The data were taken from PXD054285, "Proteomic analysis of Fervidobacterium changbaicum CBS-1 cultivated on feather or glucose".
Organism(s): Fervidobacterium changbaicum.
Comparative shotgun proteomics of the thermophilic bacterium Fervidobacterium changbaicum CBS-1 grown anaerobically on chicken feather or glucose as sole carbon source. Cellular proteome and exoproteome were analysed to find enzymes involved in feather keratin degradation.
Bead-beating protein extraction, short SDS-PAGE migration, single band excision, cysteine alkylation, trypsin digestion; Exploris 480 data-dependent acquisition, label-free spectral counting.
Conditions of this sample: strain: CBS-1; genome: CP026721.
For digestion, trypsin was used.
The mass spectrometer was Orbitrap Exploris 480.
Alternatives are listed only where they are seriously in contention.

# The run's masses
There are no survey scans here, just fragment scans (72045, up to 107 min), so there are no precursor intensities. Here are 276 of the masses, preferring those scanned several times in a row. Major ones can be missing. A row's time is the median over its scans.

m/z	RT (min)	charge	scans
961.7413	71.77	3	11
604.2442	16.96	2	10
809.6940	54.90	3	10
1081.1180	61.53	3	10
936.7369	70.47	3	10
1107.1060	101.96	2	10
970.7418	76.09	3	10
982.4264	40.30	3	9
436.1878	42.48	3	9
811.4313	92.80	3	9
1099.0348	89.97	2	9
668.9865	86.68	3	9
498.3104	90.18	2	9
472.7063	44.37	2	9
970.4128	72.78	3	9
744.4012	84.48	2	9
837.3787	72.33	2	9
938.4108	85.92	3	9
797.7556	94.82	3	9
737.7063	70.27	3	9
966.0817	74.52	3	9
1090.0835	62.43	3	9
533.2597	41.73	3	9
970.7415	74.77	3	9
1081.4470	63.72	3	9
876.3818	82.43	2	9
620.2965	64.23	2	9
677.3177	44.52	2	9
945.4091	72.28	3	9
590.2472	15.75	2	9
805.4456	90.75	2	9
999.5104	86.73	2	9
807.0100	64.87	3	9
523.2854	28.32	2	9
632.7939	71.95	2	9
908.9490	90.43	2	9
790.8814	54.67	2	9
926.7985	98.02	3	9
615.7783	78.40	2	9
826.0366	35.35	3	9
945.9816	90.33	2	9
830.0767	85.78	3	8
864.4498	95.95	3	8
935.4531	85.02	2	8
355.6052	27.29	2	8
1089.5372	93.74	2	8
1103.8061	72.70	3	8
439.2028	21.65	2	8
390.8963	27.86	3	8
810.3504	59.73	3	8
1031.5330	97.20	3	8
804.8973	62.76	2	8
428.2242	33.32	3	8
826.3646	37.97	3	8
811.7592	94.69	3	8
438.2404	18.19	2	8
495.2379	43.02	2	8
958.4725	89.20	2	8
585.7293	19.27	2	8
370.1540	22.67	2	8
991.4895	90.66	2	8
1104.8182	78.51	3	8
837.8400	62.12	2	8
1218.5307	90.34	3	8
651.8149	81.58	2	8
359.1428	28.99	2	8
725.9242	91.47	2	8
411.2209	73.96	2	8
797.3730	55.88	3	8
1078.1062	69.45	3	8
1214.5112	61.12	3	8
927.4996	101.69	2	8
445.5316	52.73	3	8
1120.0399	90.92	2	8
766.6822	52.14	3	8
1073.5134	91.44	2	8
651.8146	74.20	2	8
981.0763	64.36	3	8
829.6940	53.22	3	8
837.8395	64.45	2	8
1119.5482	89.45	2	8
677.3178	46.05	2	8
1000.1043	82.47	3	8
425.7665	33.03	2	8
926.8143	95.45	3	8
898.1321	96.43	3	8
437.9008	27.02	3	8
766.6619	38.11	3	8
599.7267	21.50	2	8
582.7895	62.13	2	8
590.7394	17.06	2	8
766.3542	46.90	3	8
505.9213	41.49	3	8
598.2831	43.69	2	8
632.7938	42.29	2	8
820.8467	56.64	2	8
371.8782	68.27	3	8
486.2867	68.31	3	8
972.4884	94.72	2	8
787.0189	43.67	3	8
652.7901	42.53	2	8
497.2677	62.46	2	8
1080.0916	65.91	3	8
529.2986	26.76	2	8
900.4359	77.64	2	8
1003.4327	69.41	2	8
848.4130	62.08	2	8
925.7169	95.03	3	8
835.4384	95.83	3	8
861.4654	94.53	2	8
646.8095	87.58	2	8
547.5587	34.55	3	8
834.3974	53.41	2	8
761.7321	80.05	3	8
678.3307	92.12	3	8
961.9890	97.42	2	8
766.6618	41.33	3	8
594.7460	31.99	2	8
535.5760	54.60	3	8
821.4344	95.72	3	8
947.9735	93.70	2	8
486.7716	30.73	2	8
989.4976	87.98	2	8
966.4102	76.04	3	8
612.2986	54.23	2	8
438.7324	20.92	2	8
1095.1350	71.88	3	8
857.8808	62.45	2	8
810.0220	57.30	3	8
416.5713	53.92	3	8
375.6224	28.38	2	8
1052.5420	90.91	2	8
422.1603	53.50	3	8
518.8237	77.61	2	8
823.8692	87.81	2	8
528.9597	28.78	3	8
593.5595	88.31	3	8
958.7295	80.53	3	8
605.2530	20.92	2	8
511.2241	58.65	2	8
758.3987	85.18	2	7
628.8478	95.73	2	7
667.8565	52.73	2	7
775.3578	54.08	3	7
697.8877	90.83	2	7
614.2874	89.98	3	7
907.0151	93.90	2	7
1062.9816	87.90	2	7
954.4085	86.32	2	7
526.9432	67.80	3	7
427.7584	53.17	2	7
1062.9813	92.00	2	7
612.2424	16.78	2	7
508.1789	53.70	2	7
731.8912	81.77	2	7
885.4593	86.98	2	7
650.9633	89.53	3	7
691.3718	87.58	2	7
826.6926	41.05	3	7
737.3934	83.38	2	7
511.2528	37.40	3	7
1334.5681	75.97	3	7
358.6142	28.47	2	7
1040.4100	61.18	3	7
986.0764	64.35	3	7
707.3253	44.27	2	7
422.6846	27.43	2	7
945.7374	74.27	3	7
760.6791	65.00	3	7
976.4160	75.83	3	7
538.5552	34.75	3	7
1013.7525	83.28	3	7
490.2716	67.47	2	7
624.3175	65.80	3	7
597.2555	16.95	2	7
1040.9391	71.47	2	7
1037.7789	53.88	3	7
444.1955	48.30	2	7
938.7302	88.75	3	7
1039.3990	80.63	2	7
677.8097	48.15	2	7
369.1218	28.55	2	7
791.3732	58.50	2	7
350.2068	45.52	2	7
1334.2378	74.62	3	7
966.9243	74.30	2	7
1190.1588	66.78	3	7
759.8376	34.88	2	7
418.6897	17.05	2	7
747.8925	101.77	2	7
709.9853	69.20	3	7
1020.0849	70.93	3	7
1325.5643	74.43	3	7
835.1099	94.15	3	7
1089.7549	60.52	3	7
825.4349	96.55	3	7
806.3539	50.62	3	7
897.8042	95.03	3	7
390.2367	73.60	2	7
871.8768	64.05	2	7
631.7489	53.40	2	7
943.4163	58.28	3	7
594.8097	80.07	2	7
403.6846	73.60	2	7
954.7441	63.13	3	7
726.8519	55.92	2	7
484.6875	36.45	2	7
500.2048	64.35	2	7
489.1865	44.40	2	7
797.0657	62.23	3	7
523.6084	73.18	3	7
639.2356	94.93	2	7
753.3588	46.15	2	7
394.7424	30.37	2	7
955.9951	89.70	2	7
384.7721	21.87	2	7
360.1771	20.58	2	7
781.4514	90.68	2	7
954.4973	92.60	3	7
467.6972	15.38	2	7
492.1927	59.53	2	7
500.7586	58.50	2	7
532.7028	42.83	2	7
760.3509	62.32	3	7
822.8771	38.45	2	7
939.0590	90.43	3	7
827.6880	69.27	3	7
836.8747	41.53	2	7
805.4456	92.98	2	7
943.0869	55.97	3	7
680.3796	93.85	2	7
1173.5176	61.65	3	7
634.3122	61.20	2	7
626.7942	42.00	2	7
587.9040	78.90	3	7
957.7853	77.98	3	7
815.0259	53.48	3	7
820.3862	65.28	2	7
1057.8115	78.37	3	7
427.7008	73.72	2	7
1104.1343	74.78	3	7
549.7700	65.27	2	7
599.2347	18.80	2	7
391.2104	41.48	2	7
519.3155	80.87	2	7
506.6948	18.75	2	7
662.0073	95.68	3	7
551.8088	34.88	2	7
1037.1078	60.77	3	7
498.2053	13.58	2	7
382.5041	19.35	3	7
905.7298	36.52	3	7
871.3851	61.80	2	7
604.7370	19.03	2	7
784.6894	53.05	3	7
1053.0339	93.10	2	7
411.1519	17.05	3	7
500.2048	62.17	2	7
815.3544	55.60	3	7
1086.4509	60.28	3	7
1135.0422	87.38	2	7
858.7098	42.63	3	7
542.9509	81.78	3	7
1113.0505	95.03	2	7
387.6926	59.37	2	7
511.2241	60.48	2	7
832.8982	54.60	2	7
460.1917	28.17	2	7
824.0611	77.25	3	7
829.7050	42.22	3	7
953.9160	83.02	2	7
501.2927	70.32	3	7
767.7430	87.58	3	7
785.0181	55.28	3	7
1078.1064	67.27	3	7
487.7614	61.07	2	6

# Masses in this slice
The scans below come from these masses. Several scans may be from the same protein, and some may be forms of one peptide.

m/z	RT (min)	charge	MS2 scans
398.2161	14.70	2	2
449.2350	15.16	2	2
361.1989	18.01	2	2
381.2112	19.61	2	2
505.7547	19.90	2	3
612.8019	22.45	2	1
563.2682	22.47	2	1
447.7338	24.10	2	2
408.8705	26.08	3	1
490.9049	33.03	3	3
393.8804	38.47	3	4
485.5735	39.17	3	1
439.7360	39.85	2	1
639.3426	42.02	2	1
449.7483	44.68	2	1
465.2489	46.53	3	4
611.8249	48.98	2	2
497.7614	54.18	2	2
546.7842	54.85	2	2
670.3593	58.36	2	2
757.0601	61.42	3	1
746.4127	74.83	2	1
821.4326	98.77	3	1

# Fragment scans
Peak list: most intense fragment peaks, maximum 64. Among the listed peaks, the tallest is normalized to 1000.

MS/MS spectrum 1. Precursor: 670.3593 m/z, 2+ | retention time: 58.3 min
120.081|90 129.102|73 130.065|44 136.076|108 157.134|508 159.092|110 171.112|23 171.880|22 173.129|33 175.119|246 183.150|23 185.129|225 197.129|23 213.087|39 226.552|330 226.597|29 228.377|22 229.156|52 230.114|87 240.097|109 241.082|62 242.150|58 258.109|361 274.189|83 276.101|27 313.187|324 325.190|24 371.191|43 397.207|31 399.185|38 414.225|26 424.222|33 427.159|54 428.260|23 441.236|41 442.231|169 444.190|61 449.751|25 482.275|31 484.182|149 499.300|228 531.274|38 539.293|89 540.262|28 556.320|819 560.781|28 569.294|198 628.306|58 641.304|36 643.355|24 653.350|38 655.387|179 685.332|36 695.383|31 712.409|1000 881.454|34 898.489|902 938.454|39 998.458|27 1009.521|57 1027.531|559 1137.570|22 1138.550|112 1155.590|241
Match: AIQEWGVGPGAVR
Match probability: 0.99
From: 8-amino-7-ketopelargonate synthase (CBS1_05690, A0ABX5QS44)
Peak labels: 157.134 [a2], 159.092 [imm W], 171.112 [internal AV], 175.119 [y1], 185.129 [b2], 230.114 [internal QE-CO], 240.097 [internal QE-H2O], 242.150 [internal IQ], 258.109 [internal QE], 274.189 [y2], 313.187 [b3], 325.190 [internal PGAV], 371.191 [internal IQE], 424.222 [b4-H2O], 441.236 [y9-NH3(2+)], 442.231 [b4], 444.190 [internal QEW], 449.751 [y9(2+)], 482.275 [y5-NH3], 499.300 [y5], 539.293 [y6-NH3], 556.320 [y6], 569.294 [y11-H2O(2+)], 628.306 [b5], 655.387 [y7], 685.332 [b6], 695.383 [y8-NH3], 712.409 [y8], 881.454 [y9-NH3], 898.489 [y9], 1009.521 [y10-H2O], 1027.531 [y10], 1137.570 [y11-H2O], 1155.590 [y11]

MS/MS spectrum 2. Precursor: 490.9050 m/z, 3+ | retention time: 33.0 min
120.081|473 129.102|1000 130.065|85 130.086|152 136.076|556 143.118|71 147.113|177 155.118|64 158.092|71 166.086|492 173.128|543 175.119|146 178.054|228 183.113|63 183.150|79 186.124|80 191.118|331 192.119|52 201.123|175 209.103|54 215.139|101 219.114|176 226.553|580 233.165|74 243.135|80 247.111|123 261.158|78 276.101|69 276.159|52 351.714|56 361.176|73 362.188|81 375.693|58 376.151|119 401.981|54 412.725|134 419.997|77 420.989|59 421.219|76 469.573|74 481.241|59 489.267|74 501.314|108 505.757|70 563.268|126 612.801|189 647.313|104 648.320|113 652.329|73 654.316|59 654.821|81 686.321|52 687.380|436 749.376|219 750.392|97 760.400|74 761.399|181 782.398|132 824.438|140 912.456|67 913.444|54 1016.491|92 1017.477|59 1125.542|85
Match: VM[Oxidation]VDDAHGEGVLGR
Match probability: 0.99
From: 8-amino-7-ketopelargonate synthase (CBS1_05690, A0ABX5QS44)
Peak labels: 158.092 [y1-NH3], 175.119 [y1], 183.113 [b2-CH4SO], 219.114 [a2], 247.111 [b2], 412.725 [y8(2+)], 469.573 [parent-CH4SO(3+)], 501.314 [y5], 505.757 [y10(2+)], 563.268 [y11(2+)], 612.801 [y12(2+)], 686.321 [y13(2+)], 687.380 [y7], 824.438 [y8]

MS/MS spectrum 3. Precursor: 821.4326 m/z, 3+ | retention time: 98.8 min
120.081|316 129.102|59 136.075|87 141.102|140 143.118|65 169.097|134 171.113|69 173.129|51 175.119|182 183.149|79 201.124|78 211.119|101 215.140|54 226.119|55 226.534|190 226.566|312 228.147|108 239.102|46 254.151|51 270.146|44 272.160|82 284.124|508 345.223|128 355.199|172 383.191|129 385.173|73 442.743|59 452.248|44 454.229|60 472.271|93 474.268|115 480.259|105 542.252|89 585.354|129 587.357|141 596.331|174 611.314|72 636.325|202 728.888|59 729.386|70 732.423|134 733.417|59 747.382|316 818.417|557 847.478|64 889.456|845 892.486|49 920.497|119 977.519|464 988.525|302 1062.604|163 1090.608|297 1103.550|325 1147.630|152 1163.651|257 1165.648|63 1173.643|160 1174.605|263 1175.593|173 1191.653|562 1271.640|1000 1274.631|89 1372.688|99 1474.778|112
Match: ARPFLFSTGLTPADVAAC[Carbamidomethyl]LEAVR
Match probability: 0.99
From: 8-amino-7-ketopelargonate synthase (CBS1_05690, A0ABX5QS44)
Peak labels: 120.081 [imm F], 141.102 [internal PA-CO], 143.118 [internal GL-CO], 169.097 [internal PA], 171.113 [internal GL], 175.119 [y1], 211.119 [b2-NH3], 215.140 [internal LT], 228.147 [b2], 254.151 [internal TGL-H2O], 270.146 [internal TPA], 272.160 [internal TGL], 284.124 [internal PAD], 345.223 [y3], 383.191 [internal PADV], 385.173 [internal TPAD], 452.248 [b8-NH3(2+)], 454.229 [internal PADVA], 472.271 [b4], 474.268 [y4], 480.259 [b9-H2O(2+)], 585.354 [b5], 587.357 [y5], 596.331 [b11(2+)], 636.325 [y12(2+)], 728.888 [b14-H2O(2+)], 729.386 [b14-NH3(2+)], 732.423 [b6], 747.382 [y6], 818.417 [y7], 889.456 [y8], 920.497 [b8], 977.519 [b9], 988.525 [y9], 1062.604 [a10], 1090.608 [b10], 1103.550 [y10], 1163.651 [a11], 1173.643 [b11-H2O], 1174.605 [y11], 1191.653 [b11], 1271.640 [y12], 1372.688 [y13], 1474.778 [b14]

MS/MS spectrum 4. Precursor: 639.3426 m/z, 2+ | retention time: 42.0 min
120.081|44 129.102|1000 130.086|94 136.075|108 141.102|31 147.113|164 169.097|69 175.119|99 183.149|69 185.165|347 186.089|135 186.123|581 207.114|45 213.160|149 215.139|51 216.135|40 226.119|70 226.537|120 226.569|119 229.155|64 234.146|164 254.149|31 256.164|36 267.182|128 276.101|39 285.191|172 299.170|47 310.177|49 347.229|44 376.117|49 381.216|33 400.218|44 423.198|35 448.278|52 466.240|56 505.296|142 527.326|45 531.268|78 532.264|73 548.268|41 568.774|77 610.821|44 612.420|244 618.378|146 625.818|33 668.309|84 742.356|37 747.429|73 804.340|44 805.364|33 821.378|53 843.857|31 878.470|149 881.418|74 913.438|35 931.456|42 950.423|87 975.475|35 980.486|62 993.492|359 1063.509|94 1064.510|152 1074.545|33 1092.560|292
Match: GKVDMEIGTLSK
Match probability: 0.99
From: 8-amino-7-ketopelargonate synthase (CBS1_05690, A0ABX5QS44)
Peak labels: 129.102 [y1-H2O], 130.086 [y1-NH3], 147.113 [y1], 169.097 [b2-NH3], 186.123 [b2], 215.139 [internal TL], 216.135 [y2-H2O], 234.146 [y2], 267.182 [b3-H2O], 285.191 [b3], 347.229 [y3], 376.117 [internal DME], 400.218 [b4], 448.278 [y4], 466.240 [b9(2+)], 505.296 [y5], 531.268 [b5], 610.821 [y11(2+)], 618.378 [y6], 747.429 [y7], 878.470 [y8], 913.438 [b9-H2O], 931.456 [b9], 975.475 [y9-H2O], 993.492 [y9], 1074.545 [y10-H2O], 1092.560 [y10]

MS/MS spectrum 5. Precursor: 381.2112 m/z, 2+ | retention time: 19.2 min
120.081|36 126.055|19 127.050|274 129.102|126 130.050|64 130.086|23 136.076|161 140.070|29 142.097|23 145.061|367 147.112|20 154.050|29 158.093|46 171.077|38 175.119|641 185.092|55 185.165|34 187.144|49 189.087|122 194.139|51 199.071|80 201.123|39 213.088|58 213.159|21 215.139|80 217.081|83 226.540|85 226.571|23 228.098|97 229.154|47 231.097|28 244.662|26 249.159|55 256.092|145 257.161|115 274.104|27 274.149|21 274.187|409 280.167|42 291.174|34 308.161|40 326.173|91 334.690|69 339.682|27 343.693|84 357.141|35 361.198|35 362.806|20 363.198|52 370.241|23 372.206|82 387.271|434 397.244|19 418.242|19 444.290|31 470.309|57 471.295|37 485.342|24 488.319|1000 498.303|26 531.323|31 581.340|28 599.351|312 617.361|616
Match: GSETLVR
Match probability: 0.98
From: 8-amino-7-ketopelargonate synthase (CBS1_05690, A0ABX5QS44)
Peak labels: 127.050 [b2-H2O], 145.061 [b2], 158.093 [y1-NH3], 175.119 [y1], 185.165 [internal LV-CO], 187.144 [internal TL-CO], 189.087 [internal SE-CO], 199.071 [internal SE-H2O], 213.088 [internal ET-H2O], 213.159 [internal LV], 215.139 [internal TL], 217.081 [internal SE], 231.097 [internal ET], 244.662 [y4(2+)], 256.092 [b3-H2O], 257.161 [y2-NH3], 274.104 [b3], 274.187 [y2], 343.693 [y6-H2O(2+)], 357.141 [b4-H2O], 370.241 [y3-NH3], 372.206 [parent-H2O(2+)], 387.271 [y3], 470.309 [y4-H2O], 471.295 [y4-NH3], 488.319 [y4], 599.351 [y5-H2O], 617.361 [y5]

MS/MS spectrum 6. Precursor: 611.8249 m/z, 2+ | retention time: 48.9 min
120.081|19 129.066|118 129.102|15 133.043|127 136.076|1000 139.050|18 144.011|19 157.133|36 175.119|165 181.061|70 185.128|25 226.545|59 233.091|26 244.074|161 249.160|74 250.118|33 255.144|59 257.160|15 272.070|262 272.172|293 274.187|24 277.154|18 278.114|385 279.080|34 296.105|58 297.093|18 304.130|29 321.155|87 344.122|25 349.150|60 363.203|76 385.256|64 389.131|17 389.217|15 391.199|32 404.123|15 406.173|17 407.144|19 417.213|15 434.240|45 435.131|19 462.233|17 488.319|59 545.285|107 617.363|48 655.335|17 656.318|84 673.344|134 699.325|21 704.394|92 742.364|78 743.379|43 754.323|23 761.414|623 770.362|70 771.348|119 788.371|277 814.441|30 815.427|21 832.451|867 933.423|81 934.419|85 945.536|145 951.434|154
Against scan 5, this peptide measures about 461.23 Da heavier. Shared peaks include that scan's y1, y2, y4 and y5.
Match: GGYIAGSETLVR
Match probability: 0.99
From: 8-amino-7-ketopelargonate synthase (CBS1_05690, A0ABX5QS44)
Peak labels: 129.066 [internal AG], 136.076 [imm Y], 157.133 [internal IA-CO], 175.119 [y1], 185.128 [internal IA], 249.160 [internal YI-CO], 250.118 [a3], 257.160 [y2-NH3], 274.187 [y2], 277.154 [internal YI], 278.114 [b3], 363.203 [a4], 391.199 [b4], 434.240 [a5], 462.233 [b5], 488.319 [y4], 617.363 [y5], 704.394 [y6], 761.414 [y7], 814.441 [y8-H2O], 815.427 [y8-NH3], 832.451 [y8], 945.536 [y9]

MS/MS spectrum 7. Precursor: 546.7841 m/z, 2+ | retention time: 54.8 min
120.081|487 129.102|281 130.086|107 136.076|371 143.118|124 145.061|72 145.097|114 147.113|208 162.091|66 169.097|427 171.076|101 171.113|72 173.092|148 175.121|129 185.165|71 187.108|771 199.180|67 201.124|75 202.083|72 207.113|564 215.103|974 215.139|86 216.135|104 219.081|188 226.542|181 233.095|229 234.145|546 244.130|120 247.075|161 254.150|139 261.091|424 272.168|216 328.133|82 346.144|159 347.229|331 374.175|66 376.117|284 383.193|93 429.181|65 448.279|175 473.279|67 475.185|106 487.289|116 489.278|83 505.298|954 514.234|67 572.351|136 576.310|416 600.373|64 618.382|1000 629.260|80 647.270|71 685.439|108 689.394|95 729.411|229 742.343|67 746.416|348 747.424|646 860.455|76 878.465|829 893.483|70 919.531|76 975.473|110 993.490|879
Compared with scan 4, this peptide measures about 185.12 Da lighter. Shared peaks include that scan's y2, y3, y4, y5, y6, y7, y8 and y9. Moved by the same mass: scan 4's b4 to 215.103 (b2 here), b5 to 346.144 (b3 here).
Match: VDMEIGTLSK
Match probability: 0.99
From: 8-amino-7-ketopelargonate synthase (CBS1_05690, A0ABX5QS44)
Peak labels: 129.102 [y1-H2O], 130.086 [y1-NH3], 143.118 [internal IG-CO], 147.113 [y1], 171.113 [internal IG], 187.108 [a2], 201.124 [internal LS], 215.103 [b2], 215.139 [internal TL], 216.135 [y2-H2O], 219.081 [internal DM-CO], 233.095 [internal ME-CO], 234.145 [y2], 247.075 [internal DM], 261.091 [internal ME], 328.133 [b3-H2O], 346.144 [b3], 347.229 [y3], 374.175 [internal MEI], 376.117 [internal DME], 448.279 [y4], 475.185 [b4], 487.289 [y5-H2O], 505.298 [y5], 600.373 [y6-H2O], 618.382 [y6], 729.411 [y7-H2O], 747.424 [y7], 860.455 [y8-H2O], 878.465 [y8], 975.473 [y9-H2O], 993.490 [y9]

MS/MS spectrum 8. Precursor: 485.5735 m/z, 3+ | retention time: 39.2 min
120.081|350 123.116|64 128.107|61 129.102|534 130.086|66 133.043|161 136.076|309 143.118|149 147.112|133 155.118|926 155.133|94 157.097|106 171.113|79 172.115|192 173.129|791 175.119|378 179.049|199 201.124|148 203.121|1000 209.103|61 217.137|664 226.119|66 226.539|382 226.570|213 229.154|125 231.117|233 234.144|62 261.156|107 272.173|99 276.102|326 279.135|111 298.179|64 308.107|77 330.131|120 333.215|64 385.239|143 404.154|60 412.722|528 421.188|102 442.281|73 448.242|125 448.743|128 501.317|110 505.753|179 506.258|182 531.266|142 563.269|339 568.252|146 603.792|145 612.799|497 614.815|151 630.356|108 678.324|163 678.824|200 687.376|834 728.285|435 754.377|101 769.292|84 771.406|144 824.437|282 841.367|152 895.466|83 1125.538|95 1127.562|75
Against scan 2, the neutral mass is about 15.99 Da lighter. The peaks in common include that scan's y1, y5, y7, y8, y8(2+), y10(2+), y11(2+) and y12(2+). Shifted by that mass, divided by the ion's charge: that scan's b2 to 231.117, y13(2+) to 678.324.
Match: VMVDDAHGEGVLGR
Match probability: 0.99
From: 8-amino-7-ketopelargonate synthase (CBS1_05690, A0ABX5QS44)
Peak labels: 175.119 [y1], 203.121 [a2], 231.117 [b2], 330.131 [internal VDD], 412.722 [y8(2+)], 448.242 [y9(2+)], 448.743 [y9(2+) 13C], 501.317 [y5], 505.753 [y10(2+)], 506.258 [y10(2+) 13C], 563.269 [y11(2+)], 603.792 [y12-H2O(2+)], 612.799 [y12(2+)], 630.356 [y6], 678.324 [y13(2+)], 678.824 [y13(2+) 13C], 687.376 [y7], 824.437 [y8], 895.466 [y9], 1125.538 [y11]

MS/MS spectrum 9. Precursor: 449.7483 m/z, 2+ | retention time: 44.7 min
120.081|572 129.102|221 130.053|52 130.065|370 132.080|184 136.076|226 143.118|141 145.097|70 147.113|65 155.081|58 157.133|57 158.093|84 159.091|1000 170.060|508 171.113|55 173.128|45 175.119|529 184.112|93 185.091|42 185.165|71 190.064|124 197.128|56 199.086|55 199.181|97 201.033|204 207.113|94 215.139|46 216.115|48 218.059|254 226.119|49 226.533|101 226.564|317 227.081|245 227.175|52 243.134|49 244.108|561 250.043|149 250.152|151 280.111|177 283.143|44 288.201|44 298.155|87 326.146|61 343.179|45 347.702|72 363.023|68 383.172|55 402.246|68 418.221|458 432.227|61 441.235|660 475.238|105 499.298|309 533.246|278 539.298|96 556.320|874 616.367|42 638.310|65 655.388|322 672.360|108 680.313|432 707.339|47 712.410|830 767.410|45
Compared with scan 1, the neutral mass is about 441.22 Da lighter. Shared peaks include scan 1's y1, y5, y6, y7 and y8. Moved by the same mass: that scan's b6 to 244.108 (b2 here).
Match: WGVGPGAVR
Match probability: 0.99
From: 8-amino-7-ketopelargonate synthase (CBS1_05690, A0ABX5QS44)
Peak labels: 143.118 [internal AV-CO], 155.081 [internal GP], 158.093 [y1-NH3], 159.091 [imm W], 171.113 [internal AV], 175.119 [y1], 216.115 [a2], 226.119 [internal PGA], 244.108 [b2], 250.152 [y5(2+)], 343.179 [b3], 402.246 [y4], 441.235 [parent-NH3(2+)], 499.298 [y5], 539.298 [y6-NH3], 556.320 [y6], 655.388 [y7], 712.410 [y8]

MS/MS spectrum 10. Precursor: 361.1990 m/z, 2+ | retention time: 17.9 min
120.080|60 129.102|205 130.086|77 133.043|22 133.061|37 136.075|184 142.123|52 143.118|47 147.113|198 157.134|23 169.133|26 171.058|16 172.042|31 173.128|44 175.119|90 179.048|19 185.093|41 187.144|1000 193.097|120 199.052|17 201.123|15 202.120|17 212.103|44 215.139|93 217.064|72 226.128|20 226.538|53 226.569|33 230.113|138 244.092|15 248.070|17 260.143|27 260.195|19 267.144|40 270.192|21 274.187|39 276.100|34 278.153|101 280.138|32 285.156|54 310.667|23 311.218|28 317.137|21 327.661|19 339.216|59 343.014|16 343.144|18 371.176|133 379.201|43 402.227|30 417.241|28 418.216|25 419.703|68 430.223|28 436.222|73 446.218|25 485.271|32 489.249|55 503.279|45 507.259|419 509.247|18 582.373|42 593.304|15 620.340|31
Match: TIAGTMK
Match probability: 0.99
From: 8-amino-7-ketopelargonate synthase (CBS1_05690, A0ABX5QS44)
Peak labels: 129.102 [y1-H2O], 130.086 [y1-NH3], 147.113 [y1], 187.144 [a2], 212.103 [internal AGT-H2O], 215.139 [b2], 230.113 [internal AGT], 260.143 [y2-H2O], 278.153 [y2], 379.201 [y3], 436.222 [y4], 489.249 [y5-H2O], 507.259 [y5], 620.340 [y6]

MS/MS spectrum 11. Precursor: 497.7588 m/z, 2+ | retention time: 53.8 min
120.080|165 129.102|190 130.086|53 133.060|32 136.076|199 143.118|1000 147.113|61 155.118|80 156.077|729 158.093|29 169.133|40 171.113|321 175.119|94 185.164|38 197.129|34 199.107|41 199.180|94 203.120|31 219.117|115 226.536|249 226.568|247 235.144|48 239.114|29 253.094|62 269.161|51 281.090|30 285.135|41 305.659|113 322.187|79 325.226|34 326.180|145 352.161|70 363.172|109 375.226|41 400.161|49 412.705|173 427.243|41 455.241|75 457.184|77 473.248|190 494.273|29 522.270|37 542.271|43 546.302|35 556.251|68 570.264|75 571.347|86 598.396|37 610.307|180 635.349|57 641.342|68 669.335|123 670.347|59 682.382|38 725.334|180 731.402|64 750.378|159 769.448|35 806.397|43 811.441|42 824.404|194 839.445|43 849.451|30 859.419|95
Match: GIVDHFGLH
Match probability: 0.99
From: 8-amino-7-ketopelargonate synthase (CBS1_05690, A0ABX5QS44)
Peak labels: 120.080 [imm F], 143.118 [a2], 156.077 [y1], 171.113 [b2], 253.094 [internal DH], 269.161 [y2], 285.135 [internal HF], 305.659 [y5(2+)], 326.180 [y3], 352.161 [internal VDH], 363.172 [y6(2+)], 400.161 [internal DHF], 412.705 [y7(2+)], 455.241 [y4-H2O], 457.184 [internal DHFG], 473.248 [y4], 494.273 [a5], 522.270 [b5], 610.307 [y5], 641.342 [a6], 669.335 [b6], 725.334 [y6], 806.397 [y7-H2O], 811.441 [a8], 824.404 [y7], 839.445 [b8]

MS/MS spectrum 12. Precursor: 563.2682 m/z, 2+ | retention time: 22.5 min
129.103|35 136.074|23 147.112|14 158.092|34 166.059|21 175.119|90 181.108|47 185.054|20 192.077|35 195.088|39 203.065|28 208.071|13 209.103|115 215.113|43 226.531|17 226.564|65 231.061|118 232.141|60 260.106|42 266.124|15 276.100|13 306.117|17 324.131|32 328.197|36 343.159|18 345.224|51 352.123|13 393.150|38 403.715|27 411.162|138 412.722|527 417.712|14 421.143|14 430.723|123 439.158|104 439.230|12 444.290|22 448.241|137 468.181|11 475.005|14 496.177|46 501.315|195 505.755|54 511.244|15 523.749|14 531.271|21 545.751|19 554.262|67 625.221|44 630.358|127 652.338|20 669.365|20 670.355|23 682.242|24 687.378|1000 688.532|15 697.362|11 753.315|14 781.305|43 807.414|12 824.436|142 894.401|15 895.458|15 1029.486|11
Compared with scan 8, the neutral mass is about 329.18 Da lighter. The peaks in common include that scan's y1, y5, y6, y7, y8, y8(2+), y9(2+) and y10(2+).
Match: DDAHGEGVLGR
Match probability: 0.99
From: 8-amino-7-ketopelargonate synthase (CBS1_05690, A0ABX5QS44)
Peak labels: 158.092 [y1-NH3], 175.119 [y1], 181.108 [internal AH-CO], 195.088 [internal HG], 203.065 [a2], 209.103 [internal AH], 215.113 [y2-NH3], 231.061 [b2], 232.141 [y2], 266.124 [internal AHG], 324.131 [internal DAH], 328.197 [y3-NH3], 343.159 [internal GEGV], 345.224 [y3], 403.715 [y8-H2O(2+)], 411.162 [a4], 412.722 [y8(2+)], 421.143 [b4-H2O], 439.158 [b4], 444.290 [y4], 448.241 [y9(2+)], 468.181 [a5], 496.177 [b5], 501.315 [y5], 505.755 [y10(2+)], 554.262 [parent-H2O(2+)], 625.221 [b6], 630.358 [y6], 669.365 [y7-H2O], 670.355 [y7-NH3], 682.242 [b7], 687.378 [y7], 753.315 [a8], 781.305 [b8], 807.414 [y8-NH3], 824.436 [y8], 894.401 [b9]

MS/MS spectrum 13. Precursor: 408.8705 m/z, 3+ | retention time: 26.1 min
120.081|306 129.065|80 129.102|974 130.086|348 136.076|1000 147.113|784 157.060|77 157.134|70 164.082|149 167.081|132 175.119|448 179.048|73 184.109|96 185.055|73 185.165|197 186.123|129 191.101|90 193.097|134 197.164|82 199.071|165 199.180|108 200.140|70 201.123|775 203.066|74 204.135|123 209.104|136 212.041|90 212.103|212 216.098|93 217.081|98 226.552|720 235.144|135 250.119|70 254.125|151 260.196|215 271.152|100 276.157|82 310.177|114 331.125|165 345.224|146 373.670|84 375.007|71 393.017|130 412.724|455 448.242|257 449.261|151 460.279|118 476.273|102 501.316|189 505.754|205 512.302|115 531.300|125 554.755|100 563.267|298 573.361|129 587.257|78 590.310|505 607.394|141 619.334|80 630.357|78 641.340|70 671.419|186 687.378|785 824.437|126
Compared with scan 12, the neutral mass is about 99.07 Da heavier. Shared peaks include scan 12's y3, y5, y6, y7, y8, y8(2+), y9(2+) and y10(2+).
Match: VDDAHGEGVLGR
Match probability: 0.99
From: 8-amino-7-ketopelargonate synthase (CBS1_05690, A0ABX5QS44)
Peak labels: 175.119 [y1], 345.224 [y3], 412.724 [y8(2+)], 448.242 [y9(2+)], 501.316 [y5], 505.754 [y10(2+)], 554.755 [y11-NH3(2+)], 563.267 [y11(2+)], 630.357 [y6], 687.378 [y7], 824.437 [y8]

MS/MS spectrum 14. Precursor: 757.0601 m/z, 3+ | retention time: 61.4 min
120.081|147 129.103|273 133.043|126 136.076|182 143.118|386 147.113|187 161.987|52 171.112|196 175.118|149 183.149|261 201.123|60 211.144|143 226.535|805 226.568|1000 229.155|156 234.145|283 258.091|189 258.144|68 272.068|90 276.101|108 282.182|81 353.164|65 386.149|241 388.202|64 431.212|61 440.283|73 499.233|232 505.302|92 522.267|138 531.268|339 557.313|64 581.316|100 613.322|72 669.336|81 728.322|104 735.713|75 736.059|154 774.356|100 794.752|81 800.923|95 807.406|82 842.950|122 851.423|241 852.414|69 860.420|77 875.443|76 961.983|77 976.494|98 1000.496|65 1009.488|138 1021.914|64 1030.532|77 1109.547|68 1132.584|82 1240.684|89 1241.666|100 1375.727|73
Against scan 4, the neutral mass is about 991.49 Da heavier. The peaks in common include that scan's y1, y2 and y5. Shifted by that mass, divided by the ion's charge: scan 4's b9(2+) to 961.983 (b18(2+) here).
Match: GIVDHFGLHGKVDM[Oxidation]EIGTLSK
Match probability: 0.99
From: 8-amino-7-ketopelargonate synthase (CBS1_05690, A0ABX5QS44)
Peak labels: 120.081 [imm F], 129.103 [y1-H2O], 143.118 [a2], 147.113 [y1], 171.112 [b2], 234.145 [y2], 499.233 [internal VDHF], 505.302 [y5], 522.267 [b5], 581.316 [b11(2+)], 669.336 [b6], 800.923 [y15(2+)], 961.983 [b18(2+)], 976.494 [b9], 1000.496 [y18(2+)], 1009.488 [y9], 1375.727 [b13]

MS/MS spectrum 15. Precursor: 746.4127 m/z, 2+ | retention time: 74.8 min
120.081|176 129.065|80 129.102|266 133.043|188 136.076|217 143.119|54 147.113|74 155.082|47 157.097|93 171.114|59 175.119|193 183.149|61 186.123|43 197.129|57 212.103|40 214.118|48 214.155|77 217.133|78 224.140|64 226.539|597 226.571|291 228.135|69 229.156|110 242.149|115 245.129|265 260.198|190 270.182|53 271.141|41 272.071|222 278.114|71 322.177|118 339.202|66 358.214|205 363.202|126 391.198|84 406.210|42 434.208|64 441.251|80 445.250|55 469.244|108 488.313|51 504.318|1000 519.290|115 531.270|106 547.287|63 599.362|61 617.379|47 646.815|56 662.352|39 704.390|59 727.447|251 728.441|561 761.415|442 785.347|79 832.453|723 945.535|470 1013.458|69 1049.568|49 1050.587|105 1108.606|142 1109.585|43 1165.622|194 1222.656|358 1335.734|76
Against scan 6, the neutral mass is about 269.18 Da heavier. Shared peaks include scan 6's y1, y6, y7, y8 and y9. Moved by the same mass: that scan's b3 to 547.287 (b6 here).
Match: GVLGGYIAGSETLVR
Match probability: 0.99
From: 8-amino-7-ketopelargonate synthase (CBS1_05690, A0ABX5QS44)
Peak labels: 129.102 [a2], 136.076 [imm Y], 157.097 [b2], 175.119 [y1], 228.135 [internal LGG], 242.149 [internal IAG], 270.182 [b3], 278.114 [internal GGY], 391.198 [internal LGGY], 519.290 [a6], 547.287 [b6], 704.390 [y6], 761.415 [y7], 832.453 [y8], 945.535 [y9], 1108.606 [y10], 1165.622 [y11], 1335.734 [y13]

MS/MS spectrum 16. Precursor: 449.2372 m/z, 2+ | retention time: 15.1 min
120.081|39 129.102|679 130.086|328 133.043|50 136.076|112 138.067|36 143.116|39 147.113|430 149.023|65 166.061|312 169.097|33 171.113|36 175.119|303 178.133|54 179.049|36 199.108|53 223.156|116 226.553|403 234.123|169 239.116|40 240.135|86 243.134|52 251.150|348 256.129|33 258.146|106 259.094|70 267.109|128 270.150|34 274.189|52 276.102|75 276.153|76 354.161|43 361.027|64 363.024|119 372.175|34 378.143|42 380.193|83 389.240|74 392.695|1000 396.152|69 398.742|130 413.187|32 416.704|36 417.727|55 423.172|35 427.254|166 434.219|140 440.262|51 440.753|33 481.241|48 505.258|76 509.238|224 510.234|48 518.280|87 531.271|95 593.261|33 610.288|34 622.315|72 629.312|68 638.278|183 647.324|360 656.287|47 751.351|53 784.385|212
Match: IHEELEK
Match probability: 0.99
From: 8-amino-7-ketopelargonate synthase (CBS1_05690, A0ABX5QS44)
Peak labels: 129.102 [y1-H2O], 130.086 [y1-NH3], 147.113 [y1], 223.156 [a2], 239.116 [internal HE-CO], 243.134 [internal EL], 251.150 [b2], 258.146 [y2-H2O], 259.094 [internal EE], 267.109 [internal HE], 276.153 [y2], 372.175 [internal EEL], 378.143 [internal HEE-H2O], 380.193 [b3], 389.240 [y3], 392.695 [y6(2+)], 396.152 [internal HEE], 481.241 [a4], 509.238 [b4], 518.280 [y4], 622.315 [b5], 629.312 [y5-H2O], 647.324 [y5], 784.385 [y6]

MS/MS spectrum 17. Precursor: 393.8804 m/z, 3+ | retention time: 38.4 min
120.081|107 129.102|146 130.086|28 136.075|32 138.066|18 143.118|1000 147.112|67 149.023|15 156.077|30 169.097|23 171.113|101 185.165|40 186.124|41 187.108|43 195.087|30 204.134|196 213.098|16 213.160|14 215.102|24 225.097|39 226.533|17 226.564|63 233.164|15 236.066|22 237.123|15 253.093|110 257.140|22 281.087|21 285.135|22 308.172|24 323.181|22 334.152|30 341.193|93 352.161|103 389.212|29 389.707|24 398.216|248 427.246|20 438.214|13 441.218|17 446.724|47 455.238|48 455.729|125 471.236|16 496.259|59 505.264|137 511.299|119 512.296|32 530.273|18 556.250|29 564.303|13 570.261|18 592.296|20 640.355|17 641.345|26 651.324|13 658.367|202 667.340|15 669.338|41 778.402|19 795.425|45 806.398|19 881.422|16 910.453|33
Compared with scan 11, this peptide measures about 185.12 Da heavier. Shared peaks include scan 11's b2 and b6. Shifted by that mass, divided by the ion's charge: scan 11's y1 to 341.193 (y3 here), y3 to 511.299 (y5 here), y4 to 658.367 (y6 here), y5 to 795.425 (y7 here), y5(2+) to 398.216 (y7(2+) here).
Match: GIVDHFGLHGK
Match probability: 0.99
From: 8-amino-7-ketopelargonate synthase (CBS1_05690, A0ABX5QS44)
Peak labels: 120.081 [imm F], 129.102 [y1-H2O], 130.086 [y1-NH3], 143.118 [a2], 147.112 [y1], 171.113 [b2], 185.165 [internal IV-CO], 186.124 [y2-H2O], 187.108 [y2-NH3], 195.087 [internal HG], 204.134 [y2], 213.160 [internal IV], 215.102 [internal VD], 225.097 [internal DH-CO], 253.093 [internal DH], 257.140 [internal HF-CO], 285.135 [internal HF], 308.172 [internal GLH], 323.181 [y3-H2O], 341.193 [y3], 352.161 [internal VDH], 389.707 [y7-NH3(2+)], 398.216 [y7(2+)], 446.724 [y8-H2O(2+)], 455.238 [internal HFGL], 455.729 [y8(2+)], 496.259 [y9-H2O(2+)], 505.264 [y9(2+)], 511.299 [y5], 641.345 [y6-NH3], 651.324 [b6-H2O], 658.367 [y6], 669.338 [b6], 778.402 [y7-NH3], 795.425 [y7], 910.453 [y8]

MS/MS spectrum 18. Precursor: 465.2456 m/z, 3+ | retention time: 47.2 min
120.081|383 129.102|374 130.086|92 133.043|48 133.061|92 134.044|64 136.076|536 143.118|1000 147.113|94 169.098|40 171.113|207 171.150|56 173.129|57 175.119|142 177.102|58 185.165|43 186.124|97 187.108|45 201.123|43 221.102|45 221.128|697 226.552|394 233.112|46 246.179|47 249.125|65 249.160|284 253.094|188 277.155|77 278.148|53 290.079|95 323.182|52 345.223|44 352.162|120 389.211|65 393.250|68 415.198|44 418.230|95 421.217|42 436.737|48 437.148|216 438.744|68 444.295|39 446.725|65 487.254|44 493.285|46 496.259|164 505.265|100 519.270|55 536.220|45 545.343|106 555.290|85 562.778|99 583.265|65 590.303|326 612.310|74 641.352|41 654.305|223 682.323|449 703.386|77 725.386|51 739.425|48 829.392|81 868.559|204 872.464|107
Compared with scan 17, the neutral mass is about 214.10 Da heavier. Recurring here: that scan's b2. Shifted by that mass, divided by the ion's charge: scan 17's y2 to 418.230 (y4 here), y3 to 555.290 (y5 here), y5 to 725.386 (y7 here), y6 to 872.464 (y8 here), y7(2+) to 505.265 (y9(2+) here).
Match: GIVDHFGLHGKVD
Match probability: 0.99
From: 8-amino-7-ketopelargonate synthase (CBS1_05690, A0ABX5QS44)
Peak labels: 120.081 [imm F], 134.044 [y1], 143.118 [a2], 171.113 [b2], 233.112 [y2], 278.148 [y5(2+)], 323.182 [internal HGK], 352.162 [internal VDH], 418.230 [y4], 436.737 [y8(2+)], 496.259 [y9-H2O(2+)], 505.265 [y9(2+)], 555.290 [y5], 562.778 [y10(2+)], 612.310 [y11(2+)], 725.386 [y7], 872.464 [y8]

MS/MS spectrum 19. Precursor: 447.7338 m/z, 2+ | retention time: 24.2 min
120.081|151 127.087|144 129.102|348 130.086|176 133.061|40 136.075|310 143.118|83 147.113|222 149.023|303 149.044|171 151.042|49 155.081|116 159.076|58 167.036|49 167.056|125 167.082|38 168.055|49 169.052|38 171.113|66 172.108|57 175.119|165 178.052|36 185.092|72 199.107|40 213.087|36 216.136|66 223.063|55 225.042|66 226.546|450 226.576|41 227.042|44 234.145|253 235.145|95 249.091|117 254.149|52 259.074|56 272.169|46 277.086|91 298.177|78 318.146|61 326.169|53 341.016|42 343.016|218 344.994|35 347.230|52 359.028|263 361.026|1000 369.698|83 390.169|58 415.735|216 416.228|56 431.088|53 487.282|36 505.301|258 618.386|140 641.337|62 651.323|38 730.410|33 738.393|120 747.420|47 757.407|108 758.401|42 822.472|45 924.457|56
Relative to scan 14, the neutral mass is about 1374.71 Da lighter. Recurring here: that scan's y1, y2 and y5.
Match: M[Oxidation]EIGTLSK
Match probability: 0.99
From: 8-amino-7-ketopelargonate synthase (CBS1_05690, A0ABX5QS44)
Peak labels: 129.102 [y1-H2O], 130.086 [y1-NH3], 147.113 [y1], 213.087 [b2-CH4SO], 216.136 [y2-H2O], 234.145 [y2], 249.091 [a2], 259.074 [b2-H2O], 277.086 [b2], 326.169 [b3-CH4SO], 347.230 [y3], 390.169 [b3], 415.735 [parent-CH4SO(2+)], 487.282 [y5-H2O], 505.301 [y5], 618.386 [y6], 747.420 [y7]

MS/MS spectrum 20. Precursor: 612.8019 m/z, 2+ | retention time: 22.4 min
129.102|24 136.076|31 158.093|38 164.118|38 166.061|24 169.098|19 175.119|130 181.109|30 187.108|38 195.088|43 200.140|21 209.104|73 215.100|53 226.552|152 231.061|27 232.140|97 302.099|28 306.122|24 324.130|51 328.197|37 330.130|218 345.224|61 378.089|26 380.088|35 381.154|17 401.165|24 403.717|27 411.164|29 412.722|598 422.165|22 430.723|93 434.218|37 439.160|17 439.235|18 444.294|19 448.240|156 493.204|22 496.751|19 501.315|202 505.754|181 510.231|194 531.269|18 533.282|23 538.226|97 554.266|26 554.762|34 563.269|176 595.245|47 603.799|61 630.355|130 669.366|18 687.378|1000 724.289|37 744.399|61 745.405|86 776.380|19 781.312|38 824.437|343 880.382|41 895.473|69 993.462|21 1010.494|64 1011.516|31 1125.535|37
Same neutral mass as scan 13, in a different charge state, but 4 min earlier. The peaks in common include scan 13's y5, y6, y7, y8, y8(2+), y9(2+), y10(2+) and y11(2+).
Match: VDDAHGEGVLGR
Match probability: 0.99
From: 8-amino-7-ketopelargonate synthase (CBS1_05690, A0ABX5QS44)
Peak labels: 158.093 [y1-NH3], 175.119 [y1], 181.109 [internal AH-CO], 187.108 [a2], 195.088 [internal HG], 209.104 [internal AH], 215.100 [b2], 231.061 [internal DD], 232.140 [y2], 302.099 [internal DDA], 324.130 [internal DAH], 328.197 [y3-NH3], 330.130 [b3], 345.224 [y3], 381.154 [internal DAHG], 401.165 [b4], 403.717 [y8-H2O(2+)], 412.722 [y8(2+)], 439.160 [internal DDAH], 439.235 [y9-H2O(2+)], 444.294 [y4], 448.240 [y9(2+)], 496.751 [y10-H2O(2+)], 501.315 [y5], 505.754 [y10(2+)], 510.231 [a5], 538.226 [b5], 554.266 [y11-H2O(2+)], 563.269 [y11(2+)], 595.245 [b6], 603.799 [parent-H2O(2+)], 630.355 [y6], 669.366 [y7-H2O], 687.378 [y7], 724.289 [b7], 781.312 [b8], 824.437 [y8], 880.382 [b9], 895.473 [y9], 993.462 [b10], 1010.494 [y10], 1125.535 [y11]

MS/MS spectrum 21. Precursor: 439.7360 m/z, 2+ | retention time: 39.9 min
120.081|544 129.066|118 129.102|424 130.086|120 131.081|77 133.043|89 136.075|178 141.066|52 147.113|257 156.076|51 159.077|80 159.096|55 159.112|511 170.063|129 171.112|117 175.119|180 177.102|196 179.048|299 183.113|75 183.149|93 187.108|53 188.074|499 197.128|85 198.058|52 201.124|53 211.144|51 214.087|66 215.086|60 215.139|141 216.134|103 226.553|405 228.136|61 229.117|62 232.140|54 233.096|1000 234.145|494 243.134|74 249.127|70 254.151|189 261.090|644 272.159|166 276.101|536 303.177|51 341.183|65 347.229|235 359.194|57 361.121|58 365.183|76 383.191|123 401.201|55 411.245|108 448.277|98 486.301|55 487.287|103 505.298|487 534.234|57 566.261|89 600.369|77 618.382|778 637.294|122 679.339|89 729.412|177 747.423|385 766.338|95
Relative to scan 19, the neutral mass is about 16.00 Da lighter. The peaks in common include that scan's y1, y2, y3, y5, y6 and y7. Shifted by that mass: scan 19's b2 to 261.090.
Match: MEIGTLSK
Match probability: 0.99
From: 8-amino-7-ketopelargonate synthase (CBS1_05690, A0ABX5QS44)
Peak labels: 129.102 [y1-H2O], 130.086 [y1-NH3], 131.081 [internal GT-CO], 141.066 [internal GT-H2O], 147.113 [y1], 159.077 [internal GT], 171.112 [internal IG], 183.113 [internal LS-H2O], 197.128 [internal TL-H2O], 201.124 [internal LS], 215.139 [internal TL], 216.134 [y2-H2O], 233.096 [a2], 234.145 [y2], 243.134 [internal EI], 254.151 [internal IGT-H2O], 261.090 [b2], 272.159 [internal IGT], 347.229 [y3], 359.194 [internal GTLS], 401.201 [internal EIGT], 448.277 [y4], 487.287 [y5-H2O], 505.298 [y5], 600.369 [y6-H2O], 618.382 [y6], 729.412 [y7-H2O], 747.423 [y7]

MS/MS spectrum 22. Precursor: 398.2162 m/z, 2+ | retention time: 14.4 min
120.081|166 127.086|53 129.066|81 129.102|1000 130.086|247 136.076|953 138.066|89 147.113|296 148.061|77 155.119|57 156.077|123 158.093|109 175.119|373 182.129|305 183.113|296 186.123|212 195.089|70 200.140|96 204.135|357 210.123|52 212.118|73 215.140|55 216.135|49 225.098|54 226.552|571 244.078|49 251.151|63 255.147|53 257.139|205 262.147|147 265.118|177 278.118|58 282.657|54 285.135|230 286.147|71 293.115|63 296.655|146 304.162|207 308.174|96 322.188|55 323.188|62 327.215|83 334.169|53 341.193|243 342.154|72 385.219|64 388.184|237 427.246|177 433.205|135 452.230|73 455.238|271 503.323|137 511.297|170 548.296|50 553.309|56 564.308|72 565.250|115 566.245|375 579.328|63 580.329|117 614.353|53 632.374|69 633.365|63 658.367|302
Relative to scan 17, the neutral mass is about 384.20 Da lighter. Recurring here: that scan's y1, y2, y3, y5 and y6. Moved by the same mass: scan 17's b6 to 285.135 (b2 here).
Match: HFGLHGK
Match probability: 0.99
From: 8-amino-7-ketopelargonate synthase (CBS1_05690, A0ABX5QS44)
Peak labels: 120.081 [imm F], 129.102 [y1-H2O], 130.086 [y1-NH3], 147.113 [y1], 186.123 [y2-H2O], 204.135 [y2], 257.139 [a2], 285.135 [b2], 296.655 [b5(2+)], 308.174 [internal GLH], 341.193 [y3], 342.154 [b3], 427.246 [a4], 455.238 [b4], 511.297 [y5], 658.367 [y6]

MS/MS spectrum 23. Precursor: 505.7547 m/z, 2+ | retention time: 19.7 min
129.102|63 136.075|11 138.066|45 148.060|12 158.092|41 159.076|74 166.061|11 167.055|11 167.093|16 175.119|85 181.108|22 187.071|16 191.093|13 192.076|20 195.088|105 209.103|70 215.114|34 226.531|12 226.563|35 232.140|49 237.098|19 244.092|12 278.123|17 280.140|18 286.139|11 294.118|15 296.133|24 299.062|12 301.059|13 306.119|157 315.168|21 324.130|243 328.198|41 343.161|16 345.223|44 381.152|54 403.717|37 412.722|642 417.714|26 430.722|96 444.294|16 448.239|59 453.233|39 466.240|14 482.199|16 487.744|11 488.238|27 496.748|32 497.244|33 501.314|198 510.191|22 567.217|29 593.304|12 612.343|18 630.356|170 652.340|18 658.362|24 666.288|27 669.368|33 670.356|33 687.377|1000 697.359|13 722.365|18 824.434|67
Against scan 12, this peptide measures about 115.03 Da lighter. Recurring here: scan 12's y3, y4, y5, y6, y7, y8, y8(2+) and y9(2+). Moved by the same mass: that scan's b4 to 324.130 (b3 here), b5 to 381.152 (b4 here), b6 to 510.191 (b5 here), b7 to 567.217 (b6 here), b8 to 666.288 (b7 here).
Match: DAHGEGVLGR
Match probability: 0.99
From: 8-amino-7-ketopelargonate synthase (CBS1_05690, A0ABX5QS44)
Peak labels: 158.092 [y1-NH3], 159.076 [a2], 167.093 [internal HG-CO], 175.119 [y1], 181.108 [internal AH-CO], 187.071 [b2], 195.088 [internal HG], 209.103 [internal AH], 215.114 [y2-NH3], 232.140 [y2], 244.092 [internal GEG], 286.139 [internal EGV], 296.133 [a3], 306.119 [b3-H2O], 324.130 [b3], 328.198 [y3-NH3], 343.161 [internal GEGV], 345.223 [y3], 381.152 [b4], 403.717 [y8-H2O(2+)], 412.722 [y8(2+)], 444.294 [y4], 448.239 [y9(2+)], 482.199 [a5], 496.748 [parent-H2O(2+)], 497.244 [parent-NH3(2+)], 501.314 [y5], 510.191 [b5], 567.217 [b6], 612.343 [y6-H2O], 630.356 [y6], 666.288 [b7], 669.368 [y7-H2O], 670.356 [y7-NH3], 687.377 [y7], 824.434 [y8]

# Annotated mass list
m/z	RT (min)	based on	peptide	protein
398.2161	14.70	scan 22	HFGLHGK	8-amino-7-ketopelargonate synthase (A0ABX5QS44)
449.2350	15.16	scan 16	IHEELEK	8-amino-7-ketopelargonate synthase (A0ABX5QS44)
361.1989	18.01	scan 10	TIAGTMK	8-amino-7-ketopelargonate synthase (A0ABX5QS44)
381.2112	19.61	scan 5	GSETLVR	8-amino-7-ketopelargonate synthase (A0ABX5QS44)
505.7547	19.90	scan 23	DAHGEGVLGR	8-amino-7-ketopelargonate synthase (A0ABX5QS44)
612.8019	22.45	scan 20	VDDAHGEGVLGR	8-amino-7-ketopelargonate synthase (A0ABX5QS44)
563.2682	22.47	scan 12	DDAHGEGVLGR	8-amino-7-ketopelargonate synthase (A0ABX5QS44)
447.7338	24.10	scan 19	M[Oxidation]EIGTLSK	8-amino-7-ketopelargonate synthase (A0ABX5QS44)
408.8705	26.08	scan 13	VDDAHGEGVLGR	8-amino-7-ketopelargonate synthase (A0ABX5QS44)
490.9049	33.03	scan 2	VM[Oxidation]VDDAHGEGVLGR	8-amino-7-ketopelargonate synthase (A0ABX5QS44)
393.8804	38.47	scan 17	GIVDHFGLHGK	8-amino-7-ketopelargonate synthase (A0ABX5QS44)
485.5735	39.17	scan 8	VMVDDAHGEGVLGR	8-amino-7-ketopelargonate synthase (A0ABX5QS44)
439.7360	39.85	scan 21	MEIGTLSK	8-amino-7-ketopelargonate synthase (A0ABX5QS44)
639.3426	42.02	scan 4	GKVDMEIGTLSK	8-amino-7-ketopelargonate synthase (A0ABX5QS44)
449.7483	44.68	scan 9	WGVGPGAVR	8-amino-7-ketopelargonate synthase (A0ABX5QS44)
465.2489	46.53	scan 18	GIVDHFGLHGKVD	8-amino-7-ketopelargonate synthase (A0ABX5QS44)
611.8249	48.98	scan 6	GGYIAGSETLVR	8-amino-7-ketopelargonate synthase (A0ABX5QS44)
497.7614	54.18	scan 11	GIVDHFGLH	8-amino-7-ketopelargonate synthase (A0ABX5QS44)
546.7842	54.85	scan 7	VDMEIGTLSK	8-amino-7-ketopelargonate synthase (A0ABX5QS44)
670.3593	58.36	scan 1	AIQEWGVGPGAVR	8-amino-7-ketopelargonate synthase (A0ABX5QS44)
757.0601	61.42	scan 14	GIVDHFGLHGKVDM[Oxidation]EIGTLSK	8-amino-7-ketopelargonate synthase (A0ABX5QS44)
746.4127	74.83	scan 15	GVLGGYIAGSETLVR	8-amino-7-ketopelargonate synthase (A0ABX5QS44)
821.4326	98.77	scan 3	ARPFLFSTGLTPADVAAC[Carbamidomethyl]LEAVR	8-amino-7-ketopelargonate synthase (A0ABX5QS44)

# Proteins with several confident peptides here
- Scans 1, 2, 3, 4, 5, 6, 7, 8, 9, 10, 11, 12, 13, 14, 15, 16, 17, 18, 19, 20, 21, 22 and 23: 20 peptides of 8-amino-7-ketopelargonate synthase (CBS1_05690, A0ABX5QS44). These scans cover residues 65-91, 206-219, 223-243, 246-260 and 266-288 of its 395 residues.